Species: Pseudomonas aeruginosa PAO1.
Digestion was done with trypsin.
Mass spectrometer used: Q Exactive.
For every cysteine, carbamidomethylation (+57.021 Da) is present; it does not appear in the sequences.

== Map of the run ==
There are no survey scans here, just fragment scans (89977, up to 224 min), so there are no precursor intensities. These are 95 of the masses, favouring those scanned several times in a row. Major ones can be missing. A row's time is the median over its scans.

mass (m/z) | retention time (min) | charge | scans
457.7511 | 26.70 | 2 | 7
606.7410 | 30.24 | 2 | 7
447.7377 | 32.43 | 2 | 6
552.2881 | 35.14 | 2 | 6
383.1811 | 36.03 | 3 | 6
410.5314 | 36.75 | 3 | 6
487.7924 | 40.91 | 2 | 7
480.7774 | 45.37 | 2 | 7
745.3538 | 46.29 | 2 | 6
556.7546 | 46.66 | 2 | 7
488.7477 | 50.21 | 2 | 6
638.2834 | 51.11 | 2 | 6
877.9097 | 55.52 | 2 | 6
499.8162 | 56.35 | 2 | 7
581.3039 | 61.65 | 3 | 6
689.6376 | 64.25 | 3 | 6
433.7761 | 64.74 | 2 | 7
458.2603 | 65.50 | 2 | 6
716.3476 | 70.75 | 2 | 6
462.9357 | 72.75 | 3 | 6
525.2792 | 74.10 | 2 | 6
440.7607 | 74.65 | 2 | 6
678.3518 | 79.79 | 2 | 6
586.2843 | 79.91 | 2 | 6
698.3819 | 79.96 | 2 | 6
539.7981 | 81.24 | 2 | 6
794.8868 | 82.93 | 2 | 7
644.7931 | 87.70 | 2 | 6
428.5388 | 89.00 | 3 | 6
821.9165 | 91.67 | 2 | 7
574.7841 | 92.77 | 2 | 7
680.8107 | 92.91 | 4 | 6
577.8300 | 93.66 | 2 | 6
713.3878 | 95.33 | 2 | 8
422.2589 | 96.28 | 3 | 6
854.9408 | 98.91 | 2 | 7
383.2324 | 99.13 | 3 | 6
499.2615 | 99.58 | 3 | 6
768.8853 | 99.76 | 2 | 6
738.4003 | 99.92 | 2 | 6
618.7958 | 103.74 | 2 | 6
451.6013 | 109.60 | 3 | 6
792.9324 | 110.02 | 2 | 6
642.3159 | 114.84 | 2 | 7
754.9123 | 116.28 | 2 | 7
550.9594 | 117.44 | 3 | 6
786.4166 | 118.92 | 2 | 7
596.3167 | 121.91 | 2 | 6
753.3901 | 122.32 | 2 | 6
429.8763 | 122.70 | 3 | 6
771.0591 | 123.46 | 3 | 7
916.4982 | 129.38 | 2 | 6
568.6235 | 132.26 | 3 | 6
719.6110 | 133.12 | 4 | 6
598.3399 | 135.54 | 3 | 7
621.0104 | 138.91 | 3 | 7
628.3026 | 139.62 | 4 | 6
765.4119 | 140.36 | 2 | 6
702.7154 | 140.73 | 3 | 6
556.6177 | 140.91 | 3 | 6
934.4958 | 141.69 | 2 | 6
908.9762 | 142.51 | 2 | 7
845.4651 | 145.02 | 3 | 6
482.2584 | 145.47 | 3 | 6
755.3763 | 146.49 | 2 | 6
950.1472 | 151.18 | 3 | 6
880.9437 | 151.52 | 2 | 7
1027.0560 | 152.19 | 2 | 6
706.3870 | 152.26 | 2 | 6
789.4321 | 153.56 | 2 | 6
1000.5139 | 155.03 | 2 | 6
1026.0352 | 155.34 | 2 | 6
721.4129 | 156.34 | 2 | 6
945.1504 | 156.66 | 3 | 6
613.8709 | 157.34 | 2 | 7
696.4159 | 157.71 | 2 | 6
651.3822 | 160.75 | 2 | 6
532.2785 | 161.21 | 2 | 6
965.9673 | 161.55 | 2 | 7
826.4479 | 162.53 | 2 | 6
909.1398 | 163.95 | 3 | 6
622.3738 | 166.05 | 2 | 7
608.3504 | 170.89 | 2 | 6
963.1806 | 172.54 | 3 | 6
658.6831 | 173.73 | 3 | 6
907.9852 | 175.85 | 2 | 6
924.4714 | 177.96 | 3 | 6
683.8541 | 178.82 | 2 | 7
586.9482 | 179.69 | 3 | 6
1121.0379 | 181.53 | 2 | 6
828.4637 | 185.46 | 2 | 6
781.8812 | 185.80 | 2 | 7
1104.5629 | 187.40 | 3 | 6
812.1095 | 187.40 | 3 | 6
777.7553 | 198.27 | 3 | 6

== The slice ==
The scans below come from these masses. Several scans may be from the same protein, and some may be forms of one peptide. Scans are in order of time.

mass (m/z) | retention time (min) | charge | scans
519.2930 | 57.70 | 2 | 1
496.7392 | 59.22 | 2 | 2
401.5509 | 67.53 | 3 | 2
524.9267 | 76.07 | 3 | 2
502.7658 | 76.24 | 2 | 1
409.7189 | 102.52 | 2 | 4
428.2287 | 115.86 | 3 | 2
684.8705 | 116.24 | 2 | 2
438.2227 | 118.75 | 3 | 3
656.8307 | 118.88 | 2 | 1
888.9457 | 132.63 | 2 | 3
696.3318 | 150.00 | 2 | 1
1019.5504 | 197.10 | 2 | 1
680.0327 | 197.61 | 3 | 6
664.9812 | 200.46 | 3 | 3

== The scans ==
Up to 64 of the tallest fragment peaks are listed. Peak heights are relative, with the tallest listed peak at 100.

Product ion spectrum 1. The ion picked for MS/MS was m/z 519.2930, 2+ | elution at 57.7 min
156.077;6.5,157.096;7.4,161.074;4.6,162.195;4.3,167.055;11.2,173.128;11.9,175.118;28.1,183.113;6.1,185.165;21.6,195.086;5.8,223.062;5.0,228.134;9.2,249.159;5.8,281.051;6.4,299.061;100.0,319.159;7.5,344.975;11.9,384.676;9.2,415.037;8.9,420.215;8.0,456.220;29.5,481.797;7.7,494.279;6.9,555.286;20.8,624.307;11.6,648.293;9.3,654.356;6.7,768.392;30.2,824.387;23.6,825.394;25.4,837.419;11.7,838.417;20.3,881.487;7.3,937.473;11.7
Rank 1: GVLNVVHGDK (0.90)
From: Malonate-semialdehyde dehydrogenase (bauC, Q9I702)
Peak assignments: b2 at 157.096; y3 at 319.159; y4 at 456.220; y5 at 555.286; y6 at 654.356; y7 at 768.392; y8 at 881.487

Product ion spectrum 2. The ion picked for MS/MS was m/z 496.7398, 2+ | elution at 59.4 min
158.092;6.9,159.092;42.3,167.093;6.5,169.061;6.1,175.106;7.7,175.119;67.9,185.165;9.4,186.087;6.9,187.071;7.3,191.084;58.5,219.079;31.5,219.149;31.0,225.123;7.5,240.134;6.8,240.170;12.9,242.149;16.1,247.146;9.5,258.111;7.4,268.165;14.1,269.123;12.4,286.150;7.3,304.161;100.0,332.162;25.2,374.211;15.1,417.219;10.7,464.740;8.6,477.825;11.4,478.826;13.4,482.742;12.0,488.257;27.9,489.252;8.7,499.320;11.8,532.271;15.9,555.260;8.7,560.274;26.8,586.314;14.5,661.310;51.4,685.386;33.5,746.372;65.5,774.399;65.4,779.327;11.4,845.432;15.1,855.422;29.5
Rank 1: M(+15.99)AIELDER (0.99)
From: Imidazoleglycerol-phosphate dehydratase (hisB, Q9HU41)
Peak assignments: y1-NH3 at 158.092; y1 at 175.119; a2 at 191.084; b2 at 219.079; b3-CH4SO at 268.165; y2-H2O at 286.150; y2 at 304.161; b3 at 332.162; precursor-CH4SO++ at 464.740; y4 at 532.271; y5 at 661.310; y6 at 774.399; y7 at 845.432

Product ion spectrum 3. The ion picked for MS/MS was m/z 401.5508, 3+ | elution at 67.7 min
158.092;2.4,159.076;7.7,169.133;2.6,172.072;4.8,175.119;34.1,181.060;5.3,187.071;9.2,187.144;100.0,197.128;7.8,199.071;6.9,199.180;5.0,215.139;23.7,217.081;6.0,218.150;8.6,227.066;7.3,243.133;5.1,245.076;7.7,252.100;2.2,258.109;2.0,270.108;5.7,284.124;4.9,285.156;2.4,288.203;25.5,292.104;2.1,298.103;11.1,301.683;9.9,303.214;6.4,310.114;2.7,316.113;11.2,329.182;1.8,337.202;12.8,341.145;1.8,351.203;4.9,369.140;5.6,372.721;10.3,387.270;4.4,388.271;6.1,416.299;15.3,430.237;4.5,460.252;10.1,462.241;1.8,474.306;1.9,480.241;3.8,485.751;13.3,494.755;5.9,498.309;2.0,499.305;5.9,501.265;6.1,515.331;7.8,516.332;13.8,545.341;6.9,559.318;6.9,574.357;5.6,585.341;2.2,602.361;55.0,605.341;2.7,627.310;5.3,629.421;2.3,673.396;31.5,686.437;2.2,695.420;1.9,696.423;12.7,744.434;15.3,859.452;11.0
Rank 1: TLEDAAGELKR (0.99)
From: Malonate-semialdehyde dehydrogenase (bauC, Q9I702)
Peak assignments: y1-NH3 at 158.092; int DA-CO at 159.076; y1 at 175.119; int DA at 187.071; a2 at 187.144; b2-H2O at 197.128; b2 at 215.139; int ED-CO at 217.081; int ED-H2O at 227.066; int LE at 243.133; int ED at 245.076; int DAA at 258.109; int EDA-H2O at 298.103; y5++ at 301.683; y2 at 303.214; int EDA at 316.113; y6++ at 337.202; y7++ at 372.721; y3 at 416.299; y8++ at 430.237; y9-H2O++ at 485.751; y9++ at 494.755; y4 at 545.341; y5-NH3 at 585.341; y5 at 602.361; y6 at 673.396; y7 at 744.434

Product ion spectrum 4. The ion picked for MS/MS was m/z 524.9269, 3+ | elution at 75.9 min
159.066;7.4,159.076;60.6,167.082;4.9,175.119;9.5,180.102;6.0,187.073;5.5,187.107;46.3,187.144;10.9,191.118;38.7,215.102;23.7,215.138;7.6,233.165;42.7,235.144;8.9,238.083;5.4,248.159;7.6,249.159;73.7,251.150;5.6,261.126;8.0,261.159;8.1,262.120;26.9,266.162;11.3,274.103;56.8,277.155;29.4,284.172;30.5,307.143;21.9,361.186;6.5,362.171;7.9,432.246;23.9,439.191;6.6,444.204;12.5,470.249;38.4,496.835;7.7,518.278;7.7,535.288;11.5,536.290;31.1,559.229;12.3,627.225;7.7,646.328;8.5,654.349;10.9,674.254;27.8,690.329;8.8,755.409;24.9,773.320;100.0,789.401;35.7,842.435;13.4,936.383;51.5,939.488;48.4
Rank 1: SADVFNPSTGEAIHK (0.99)
From: Malonate-semialdehyde dehydrogenase (bauC, Q9I702)
Peak assignments: b2 at 159.076; y2-H2O at 266.162; b3 at 274.103; y2 at 284.172; int VFN at 361.186; int DVF at 362.171; y9++ at 470.249; y6 at 654.349; y7 at 755.409; y8 at 842.435; y9 at 939.488

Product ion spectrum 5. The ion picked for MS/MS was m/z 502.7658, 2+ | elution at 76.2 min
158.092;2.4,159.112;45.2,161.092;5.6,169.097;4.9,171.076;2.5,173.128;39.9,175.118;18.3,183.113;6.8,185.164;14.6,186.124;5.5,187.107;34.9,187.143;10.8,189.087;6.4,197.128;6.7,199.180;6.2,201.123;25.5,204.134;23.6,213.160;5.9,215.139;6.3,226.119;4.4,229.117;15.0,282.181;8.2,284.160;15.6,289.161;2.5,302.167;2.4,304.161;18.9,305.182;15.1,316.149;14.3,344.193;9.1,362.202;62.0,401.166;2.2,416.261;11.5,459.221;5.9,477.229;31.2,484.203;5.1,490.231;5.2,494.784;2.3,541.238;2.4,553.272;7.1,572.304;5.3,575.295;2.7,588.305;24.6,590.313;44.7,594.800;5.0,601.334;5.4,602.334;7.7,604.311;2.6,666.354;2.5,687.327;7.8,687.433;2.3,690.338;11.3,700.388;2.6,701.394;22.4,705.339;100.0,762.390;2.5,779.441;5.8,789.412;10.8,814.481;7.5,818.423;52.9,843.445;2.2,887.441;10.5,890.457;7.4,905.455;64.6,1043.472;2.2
Rank 1: VSIDLDGTGK (0.99)
From: Imidazoleglycerol-phosphate dehydratase (hisB, Q9HU41)
Peak assignments: a2 at 159.112; b2-H2O at 169.097; int SI-CO at 173.128; int SI-H2O at 183.113; y2-H2O at 186.124; b2 at 187.107; int SI at 201.123; y2 at 204.134; int ID at 229.117; b3-H2O at 282.181; y3 at 305.182; int SID at 316.149; y4-H2O at 344.193; y4 at 362.202; int DLDG at 401.166; y5-H2O at 459.221; y5 at 477.229; y6-H2O at 572.304; y6 at 590.313; y7-H2O at 687.327; y7 at 705.339; y8 at 818.423; y9-H2O at 887.441; y9 at 905.455
Likely interfering peptide: STIIGDAVAR (2+), giving y1 at 175.118; b2 at 189.087; b3 at 302.167; y4 at 416.261; y6 at 588.305; y7 at 701.394; y8 at 814.481

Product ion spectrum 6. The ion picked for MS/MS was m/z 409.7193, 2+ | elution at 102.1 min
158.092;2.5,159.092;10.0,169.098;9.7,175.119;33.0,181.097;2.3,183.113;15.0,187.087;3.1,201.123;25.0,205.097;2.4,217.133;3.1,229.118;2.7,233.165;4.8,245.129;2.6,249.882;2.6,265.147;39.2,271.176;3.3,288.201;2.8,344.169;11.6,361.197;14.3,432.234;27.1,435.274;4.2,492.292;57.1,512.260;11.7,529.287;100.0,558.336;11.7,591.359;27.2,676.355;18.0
Rank 1: AAFPAWR (0.99)
From: Malonate-semialdehyde dehydrogenase (bauC, Q9I702)
Peak assignments: y1-NH3 at 158.092; immonium W at 159.092; int PA at 169.098; y1 at 175.119; int FP-CO at 217.133; int FP at 245.129; y4++ at 265.147; y2-NH3 at 344.169; y2 at 361.197; y3 at 432.234; y4-NH3 at 512.260; y4 at 529.287; y5 at 676.355

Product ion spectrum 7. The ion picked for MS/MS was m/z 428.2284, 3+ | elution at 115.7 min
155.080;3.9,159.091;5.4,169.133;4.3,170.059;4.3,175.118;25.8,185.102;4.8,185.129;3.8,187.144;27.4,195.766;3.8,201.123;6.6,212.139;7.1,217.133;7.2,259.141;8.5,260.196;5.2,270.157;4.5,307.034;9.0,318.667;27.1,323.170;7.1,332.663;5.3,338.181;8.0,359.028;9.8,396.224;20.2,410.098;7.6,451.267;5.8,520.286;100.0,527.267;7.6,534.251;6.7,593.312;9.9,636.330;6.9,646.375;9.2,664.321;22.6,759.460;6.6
Rank 1: PGLQMHVPFTR (0.99)
From: Imidazoleglycerol-phosphate dehydratase (hisB, Q9HU41)
Peak assignments: b2 at 155.080; y1 at 175.118; y2-NH3 at 259.141; b6++ at 332.663; b4 at 396.224; y4 at 520.286; b5 at 527.267; y10++ at 593.312; a6 at 636.330; b6 at 664.321

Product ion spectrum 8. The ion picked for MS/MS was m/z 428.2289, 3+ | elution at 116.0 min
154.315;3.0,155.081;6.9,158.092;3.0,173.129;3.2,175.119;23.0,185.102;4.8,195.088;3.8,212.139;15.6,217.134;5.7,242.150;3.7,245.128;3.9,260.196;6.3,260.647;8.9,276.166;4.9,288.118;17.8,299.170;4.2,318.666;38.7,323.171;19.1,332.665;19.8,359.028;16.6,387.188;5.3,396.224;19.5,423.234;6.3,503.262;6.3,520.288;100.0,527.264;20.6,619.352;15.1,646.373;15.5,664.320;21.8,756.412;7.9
The same precursor as scan 7 and at about the same time. The peaks in common include that scan's b2, b4, b5, b6, b6++, y1 and y4.
Rank 1: PGLQMHVPFTR (0.99)
From: Imidazoleglycerol-phosphate dehydratase (hisB, Q9HU41)
Peak assignments: b2 at 155.081; y1-NH3 at 158.092; y1 at 175.119; int PF-CO at 217.134; int LQ at 242.150; int PF at 245.128; y4++ at 260.647; y2 at 276.166; int GLQ at 299.170; b6++ at 332.665; b4 at 396.224; y3 at 423.234; y4-NH3 at 503.262; y4 at 520.288; b5 at 527.264; y5 at 619.352; b6 at 664.320; y6 at 756.412

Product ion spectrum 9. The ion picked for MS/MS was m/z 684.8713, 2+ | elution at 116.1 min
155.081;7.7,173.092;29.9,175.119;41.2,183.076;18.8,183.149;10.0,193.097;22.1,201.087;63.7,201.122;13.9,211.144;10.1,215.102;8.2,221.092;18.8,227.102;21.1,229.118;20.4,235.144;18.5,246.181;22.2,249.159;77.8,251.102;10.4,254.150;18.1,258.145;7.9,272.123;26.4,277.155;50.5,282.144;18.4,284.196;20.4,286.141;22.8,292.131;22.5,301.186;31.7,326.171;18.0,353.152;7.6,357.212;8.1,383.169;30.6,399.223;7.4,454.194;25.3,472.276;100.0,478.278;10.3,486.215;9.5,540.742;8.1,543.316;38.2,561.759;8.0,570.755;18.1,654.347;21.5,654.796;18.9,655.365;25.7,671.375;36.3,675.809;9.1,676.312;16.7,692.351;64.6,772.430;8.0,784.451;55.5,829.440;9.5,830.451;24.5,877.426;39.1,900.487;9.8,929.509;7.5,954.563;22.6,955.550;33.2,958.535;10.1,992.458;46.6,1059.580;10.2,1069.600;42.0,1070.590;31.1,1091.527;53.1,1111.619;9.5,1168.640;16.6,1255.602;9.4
Rank 1: EAVDGLLQAPEVK (0.50) or EAVDGLIQAPEVK (0.50)
The sequence fits with Ile and with Leu.
From: Malonate-semialdehyde dehydrogenase (bauC, Q9I702)
Peak assignments (first sequence): a2 at 173.092; b2-H2O at 183.076; b2 at 201.087; y2 at 246.181; int VDG at 272.123; b3-H2O at 282.144; int GLL at 284.196; int AVD at 286.141; int PEV at 326.171; y3-H2O at 357.212; int DGLL at 399.223; b5-H2O at 454.194; y4 at 472.276; y5 at 543.316; y6-NH3 at 654.347; y6 at 671.375; y7 at 784.451; y9 at 954.563; y10 at 1069.600; y11 at 1168.640
Likely interfering peptide: IYVDGQPYAWR (2+), giving y1 at 175.119; b2 at 277.155; y5 at 692.351; y7 at 877.426; y8 at 992.458; y9 at 1091.527

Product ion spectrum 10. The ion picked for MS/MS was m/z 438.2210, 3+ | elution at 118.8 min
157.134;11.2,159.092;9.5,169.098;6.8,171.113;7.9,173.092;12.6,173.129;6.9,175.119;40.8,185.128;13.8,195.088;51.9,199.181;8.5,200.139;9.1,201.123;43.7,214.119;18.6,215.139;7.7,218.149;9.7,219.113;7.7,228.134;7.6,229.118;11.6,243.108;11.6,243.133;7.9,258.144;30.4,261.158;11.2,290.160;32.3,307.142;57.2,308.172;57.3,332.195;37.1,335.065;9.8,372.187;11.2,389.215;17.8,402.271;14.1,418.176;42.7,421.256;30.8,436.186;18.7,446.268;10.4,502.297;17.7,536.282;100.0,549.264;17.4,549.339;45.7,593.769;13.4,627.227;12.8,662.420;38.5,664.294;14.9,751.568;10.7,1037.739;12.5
Rank 1: HGLIDLDIECK (0.90)
From: Imidazoleglycerol-phosphate dehydratase (hisB, Q9HU41)
Peak assignments: int GL at 171.113; b2 at 195.088; int ID-CO at 201.123; int IE-CO at 215.139; int ID at 229.118; int IE at 243.133; b3-H2O at 290.160; y2 at 307.142; b3 at 308.172; y3-H2O at 418.176; b4 at 421.256; y3 at 436.186; b5 at 536.282; y4 at 549.264; y5 at 664.294

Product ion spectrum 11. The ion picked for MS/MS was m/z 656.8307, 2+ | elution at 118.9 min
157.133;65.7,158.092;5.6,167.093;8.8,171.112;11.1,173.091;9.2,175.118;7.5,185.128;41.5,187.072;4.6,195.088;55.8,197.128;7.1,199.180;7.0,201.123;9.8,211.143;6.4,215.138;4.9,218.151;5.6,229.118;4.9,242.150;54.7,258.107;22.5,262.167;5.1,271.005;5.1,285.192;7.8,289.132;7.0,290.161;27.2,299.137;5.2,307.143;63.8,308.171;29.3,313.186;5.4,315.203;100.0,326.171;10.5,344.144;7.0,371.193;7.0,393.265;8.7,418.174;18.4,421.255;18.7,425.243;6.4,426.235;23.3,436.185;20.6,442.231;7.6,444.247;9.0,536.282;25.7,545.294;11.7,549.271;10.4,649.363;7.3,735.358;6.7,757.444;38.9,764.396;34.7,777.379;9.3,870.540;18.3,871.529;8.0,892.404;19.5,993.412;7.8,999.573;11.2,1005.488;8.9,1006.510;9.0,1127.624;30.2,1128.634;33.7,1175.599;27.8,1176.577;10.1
Same neutral mass as scan 10, in a different charge state and at about the same time. Shared peaks include scan 10's b2, b3, b4, b5, y2, y3 and y4.
Rank 1: HGLIDLDIECK (0.99)
From: Imidazoleglycerol-phosphate dehydratase (hisB, Q9HU41)
Peak assignments: a2 at 167.093; b2 at 195.088; y2-H2O at 289.132; b3-H2O at 290.161; y2 at 307.143; b3 at 308.171; int DLD at 344.144; y3-H2O at 418.174; b4 at 421.255; y3 at 436.185; b5 at 536.282; y4 at 549.271; b6 at 649.363; b7 at 764.396; y6 at 777.379; y7 at 892.404; y8 at 1005.488; b9 at 1006.510; y10 at 1175.599
Likely interfering peptide: ALGAELVLTEPAK (2+), giving b2 at 185.128; y2 at 218.151; b3 at 242.150; b4 at 313.186; y3 at 315.203; b5 at 442.231; y4 at 444.247; y5 at 545.294; y7 at 757.444; y9 at 999.573; y11 at 1127.624

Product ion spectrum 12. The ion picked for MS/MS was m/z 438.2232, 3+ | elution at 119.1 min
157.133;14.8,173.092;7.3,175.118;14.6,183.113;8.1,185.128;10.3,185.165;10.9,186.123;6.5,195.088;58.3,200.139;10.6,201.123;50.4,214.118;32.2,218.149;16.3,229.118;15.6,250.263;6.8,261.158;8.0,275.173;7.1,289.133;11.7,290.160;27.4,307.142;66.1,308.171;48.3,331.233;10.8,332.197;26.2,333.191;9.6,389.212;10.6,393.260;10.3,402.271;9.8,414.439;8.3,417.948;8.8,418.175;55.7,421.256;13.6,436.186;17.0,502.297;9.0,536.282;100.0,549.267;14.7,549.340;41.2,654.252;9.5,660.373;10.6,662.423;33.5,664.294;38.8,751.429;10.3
The same neutral mass as scan 11, in a different charge state and at about the same time. The peaks in common include that scan's b2, b3, b4, b5, y2, y3 and y4.
Rank 1: HGLIDLDIECK (0.99)
From: Imidazoleglycerol-phosphate dehydratase (hisB, Q9HU41)
Peak assignments: b2 at 195.088; int ID-CO at 201.123; int ID at 229.118; y2-H2O at 289.133; b3-H2O at 290.160; y2 at 307.142; b3 at 308.171; a4 at 393.260; y3-H2O at 418.175; b4 at 421.256; y3 at 436.186; b5 at 536.282; y4 at 549.267; y5 at 664.294

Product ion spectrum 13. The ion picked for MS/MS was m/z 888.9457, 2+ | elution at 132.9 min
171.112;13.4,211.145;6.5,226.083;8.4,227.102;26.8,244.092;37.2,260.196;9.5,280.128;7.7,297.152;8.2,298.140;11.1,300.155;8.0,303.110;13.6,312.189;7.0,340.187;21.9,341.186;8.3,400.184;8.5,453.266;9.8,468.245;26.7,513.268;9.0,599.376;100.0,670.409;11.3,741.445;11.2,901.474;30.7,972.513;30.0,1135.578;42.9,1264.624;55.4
Rank 1: GIENVEYACAAPEILK (0.99)
From: Malonate-semialdehyde dehydrogenase (bauC, Q9I702)
Peak assignments: b2 at 171.112; int EN-H2O at 226.083; int PE at 227.102; int EN at 244.092; y2 at 260.196; int APE-H2O at 280.128; int APE at 298.140; b3 at 300.155; int ACA at 303.110; int PEI at 340.187; int PEIL at 453.266; b5 at 513.268; y5 at 599.376; y6 at 670.409; y7 at 741.445; y8 at 901.474; y9 at 972.513; y10 at 1135.578; y11 at 1264.624

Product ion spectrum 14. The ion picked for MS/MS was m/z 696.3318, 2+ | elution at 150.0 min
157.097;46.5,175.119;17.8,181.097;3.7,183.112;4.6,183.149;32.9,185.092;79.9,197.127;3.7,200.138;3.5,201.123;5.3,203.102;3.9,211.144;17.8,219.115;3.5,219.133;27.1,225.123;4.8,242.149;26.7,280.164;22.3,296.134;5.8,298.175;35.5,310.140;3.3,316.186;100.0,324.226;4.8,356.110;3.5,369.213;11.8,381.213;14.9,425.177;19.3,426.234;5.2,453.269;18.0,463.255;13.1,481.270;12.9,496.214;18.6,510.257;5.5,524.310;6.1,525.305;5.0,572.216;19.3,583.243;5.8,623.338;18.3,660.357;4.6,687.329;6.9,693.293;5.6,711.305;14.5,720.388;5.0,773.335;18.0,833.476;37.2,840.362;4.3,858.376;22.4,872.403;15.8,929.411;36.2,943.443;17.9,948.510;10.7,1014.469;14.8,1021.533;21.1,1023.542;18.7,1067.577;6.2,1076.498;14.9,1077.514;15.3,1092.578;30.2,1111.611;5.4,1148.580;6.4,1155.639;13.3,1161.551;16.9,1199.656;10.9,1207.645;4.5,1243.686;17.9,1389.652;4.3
Rank 1: ASHEASQFAFPSL (0.99)
From: Malonate-semialdehyde dehydrogenase (bauC, Q9I702)
Peak assignments: y2-H2O at 201.123; y2 at 219.133; b3 at 296.134; y3-H2O at 298.175; y3 at 316.186; b4 at 425.177; y4 at 463.255; b5 at 496.214; b6 at 583.243; precursor-H2O++ at 687.329; b7-H2O at 693.293; b7 at 711.305; b8-H2O at 840.362; b8 at 858.376; b9 at 929.411
Likely interfering peptide: SPIAGMPILEAYK (2+), giving b2 at 185.092; b4 at 369.213; y3 at 381.213; b5 at 426.234; y4 at 510.257; y5 at 623.338; y7 at 833.476; y9 at 1021.533; y10 at 1092.578

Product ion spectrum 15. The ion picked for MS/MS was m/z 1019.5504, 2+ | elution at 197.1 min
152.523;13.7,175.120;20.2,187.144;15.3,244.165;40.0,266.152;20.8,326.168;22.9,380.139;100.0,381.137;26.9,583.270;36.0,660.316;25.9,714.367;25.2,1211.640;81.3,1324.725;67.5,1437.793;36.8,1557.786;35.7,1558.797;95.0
Rank 1: DPSSTLLIAELFHEAGLPK (0.60) or something unlisted (0.40)
From: Malonate-semialdehyde dehydrogenase (bauC, Q9I702), if the peptide is right
Peak assignments: y2 at 244.165; b6-H2O at 583.270; b7 at 714.367; y11 at 1211.640; y12 at 1324.725

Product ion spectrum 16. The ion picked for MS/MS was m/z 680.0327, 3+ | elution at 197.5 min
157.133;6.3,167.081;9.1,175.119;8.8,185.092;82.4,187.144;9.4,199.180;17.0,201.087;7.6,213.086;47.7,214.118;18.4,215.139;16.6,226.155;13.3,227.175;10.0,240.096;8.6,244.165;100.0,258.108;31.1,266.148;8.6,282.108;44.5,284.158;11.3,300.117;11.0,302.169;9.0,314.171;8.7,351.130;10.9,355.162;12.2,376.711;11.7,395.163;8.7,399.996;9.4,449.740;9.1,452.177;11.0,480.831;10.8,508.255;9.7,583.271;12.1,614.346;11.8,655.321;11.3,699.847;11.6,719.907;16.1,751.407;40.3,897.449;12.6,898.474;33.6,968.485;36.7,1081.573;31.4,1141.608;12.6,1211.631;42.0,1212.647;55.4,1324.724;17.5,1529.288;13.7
Rank 1: DPSSTLLIAELFHEAGLPK (0.99)
From: Malonate-semialdehyde dehydrogenase (bauC, Q9I702)
Peak assignments: a2 at 185.092; int TL-CO at 187.144; int LL-CO at 199.180; int AE at 201.087; b2 at 213.086; int TL at 215.139; y2-H2O at 226.155; int LL at 227.175; int EAG-H2O at 240.096; y2 at 244.165; int EAG at 258.108; b3-H2O at 282.108; int STL-H2O at 284.158; b3 at 300.117; int STL at 302.169; int IAE at 314.171; int HEAG at 395.163; y8++ at 449.740; b6-H2O at 583.271; y6 at 614.346; y7 at 751.407; b9 at 898.474; y11 at 1211.631; y12 at 1324.724

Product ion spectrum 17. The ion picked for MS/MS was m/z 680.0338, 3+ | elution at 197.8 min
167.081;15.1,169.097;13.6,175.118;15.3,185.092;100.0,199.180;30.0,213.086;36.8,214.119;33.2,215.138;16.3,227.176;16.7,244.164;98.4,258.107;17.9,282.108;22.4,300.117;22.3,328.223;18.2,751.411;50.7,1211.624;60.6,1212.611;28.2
Same precursor as scan 16 and at about the same time. Recurring here: that scan's b2, b3, y2, y7 and y11.
Rank 1: DPSSTLLIAELFHEAGLPK (0.90)
From: Malonate-semialdehyde dehydrogenase (bauC, Q9I702)
Peak assignments: a2 at 185.092; int LL-CO at 199.180; b2 at 213.086; int TL at 215.138; int LL at 227.176; y2 at 244.164; int EAG at 258.107; b3-H2O at 282.108; b3 at 300.117; int TLL at 328.223; y7 at 751.411; y11 at 1211.624

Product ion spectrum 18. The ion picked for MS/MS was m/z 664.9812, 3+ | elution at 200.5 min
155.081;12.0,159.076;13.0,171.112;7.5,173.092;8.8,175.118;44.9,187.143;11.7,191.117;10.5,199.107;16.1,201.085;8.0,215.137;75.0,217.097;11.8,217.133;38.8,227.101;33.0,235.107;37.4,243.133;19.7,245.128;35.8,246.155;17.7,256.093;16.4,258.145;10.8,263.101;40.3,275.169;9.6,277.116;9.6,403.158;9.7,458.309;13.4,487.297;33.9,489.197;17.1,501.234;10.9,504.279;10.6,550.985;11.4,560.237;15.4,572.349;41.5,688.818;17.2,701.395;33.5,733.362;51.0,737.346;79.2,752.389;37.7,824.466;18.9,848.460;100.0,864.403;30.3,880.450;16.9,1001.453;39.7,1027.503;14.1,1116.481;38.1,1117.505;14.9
Rank 1: FDTGVPFLDHMMDQIAR (0.99)
From: Imidazoleglycerol-phosphate dehydratase (hisB, Q9HU41)
Peak assignments: y1 at 175.118; a2 at 235.107; y2 at 246.155; int TGV at 258.145; b2 at 263.101; b4-H2O at 403.158; y4 at 487.297; y8++ at 501.234; y11++ at 688.818; y6 at 733.362; y12++ at 737.346; y7 at 864.403; y8 at 1001.453; y9 at 1116.481

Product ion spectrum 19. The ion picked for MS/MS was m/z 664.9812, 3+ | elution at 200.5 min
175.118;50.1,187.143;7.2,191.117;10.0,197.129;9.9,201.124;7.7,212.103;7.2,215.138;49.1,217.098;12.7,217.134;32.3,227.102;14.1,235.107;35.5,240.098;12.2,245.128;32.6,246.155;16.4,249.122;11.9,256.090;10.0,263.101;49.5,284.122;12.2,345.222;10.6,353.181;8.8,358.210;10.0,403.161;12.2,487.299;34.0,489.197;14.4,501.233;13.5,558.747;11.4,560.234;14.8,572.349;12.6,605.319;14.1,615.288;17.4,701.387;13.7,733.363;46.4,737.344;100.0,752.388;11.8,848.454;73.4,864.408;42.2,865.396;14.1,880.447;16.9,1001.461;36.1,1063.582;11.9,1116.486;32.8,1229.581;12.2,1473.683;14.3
Same precursor as scan 18 and at about the same time. Recurring here: that scan's y2, y4, y6, y7, y8, y8++, y9 and y12++.
Rank 1: FDTGVPFLDHMMDQIAR (0.99)
From: Imidazoleglycerol-phosphate dehydratase (hisB, Q9HU41)
Peak assignments: y1 at 175.118; int VP at 197.129; int PF-CO at 217.134; a2 at 235.107; int PF at 245.128; y2 at 246.155; b2 at 263.101; int PFL at 358.210; b4-H2O at 403.161; y4 at 487.299; y8++ at 501.233; y9++ at 558.747; y10++ at 615.288; y6 at 733.363; y12++ at 737.344; y7 at 864.408; y8 at 1001.461; y9 at 1116.486; y12 at 1473.683

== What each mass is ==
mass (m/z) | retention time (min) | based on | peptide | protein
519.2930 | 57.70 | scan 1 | GVLNVVHGDK | bauC
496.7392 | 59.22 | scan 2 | M(+15.99)AIELDER | hisB
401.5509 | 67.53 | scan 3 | TLEDAAGELKR | bauC
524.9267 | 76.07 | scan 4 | SADVFNPSTGEAIHK | bauC
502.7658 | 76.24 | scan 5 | VSIDLDGTGK | hisB
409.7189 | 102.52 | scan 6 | AAFPAWR | bauC
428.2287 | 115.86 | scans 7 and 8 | PGLQMHVPFTR | hisB
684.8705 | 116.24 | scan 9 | EAVDGLLQAPEVK (I or L uncertain) | bauC
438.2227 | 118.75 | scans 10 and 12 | HGLIDLDIECK | hisB
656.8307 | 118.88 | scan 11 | HGLIDLDIECK | hisB
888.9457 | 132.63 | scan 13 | GIENVEYACAAPEILK | bauC
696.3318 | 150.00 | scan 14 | ASHEASQFAFPSL | bauC
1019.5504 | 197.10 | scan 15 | DPSSTLLIAELFHEAGLPK (uncertain) | bauC, if the peptide is right
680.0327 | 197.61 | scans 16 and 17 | DPSSTLLIAELFHEAGLPK | bauC
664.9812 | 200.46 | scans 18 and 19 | FDTGVPFLDHMMDQIAR | hisB

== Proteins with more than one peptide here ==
- Scans 1, 3, 4, 6, 9, 13, 14, 16 and 17: 8 peptides of Malonate-semialdehyde dehydrogenase (bauC, Q9I702). These scans cover residues 19-33, 51-57, 93-119, 177-218 and 485-497 of its 497 residues. Scan 15 may belong here too.
- Scans 2, 5, 7, 8, 10, 11, 12, 18 and 19: 5 peptides of Imidazoleglycerol-phosphate dehydratase (hisB, Q9HU41). These scans cover residues 19-28, 31-58, 115-125 and 178-185 of its 197 residues.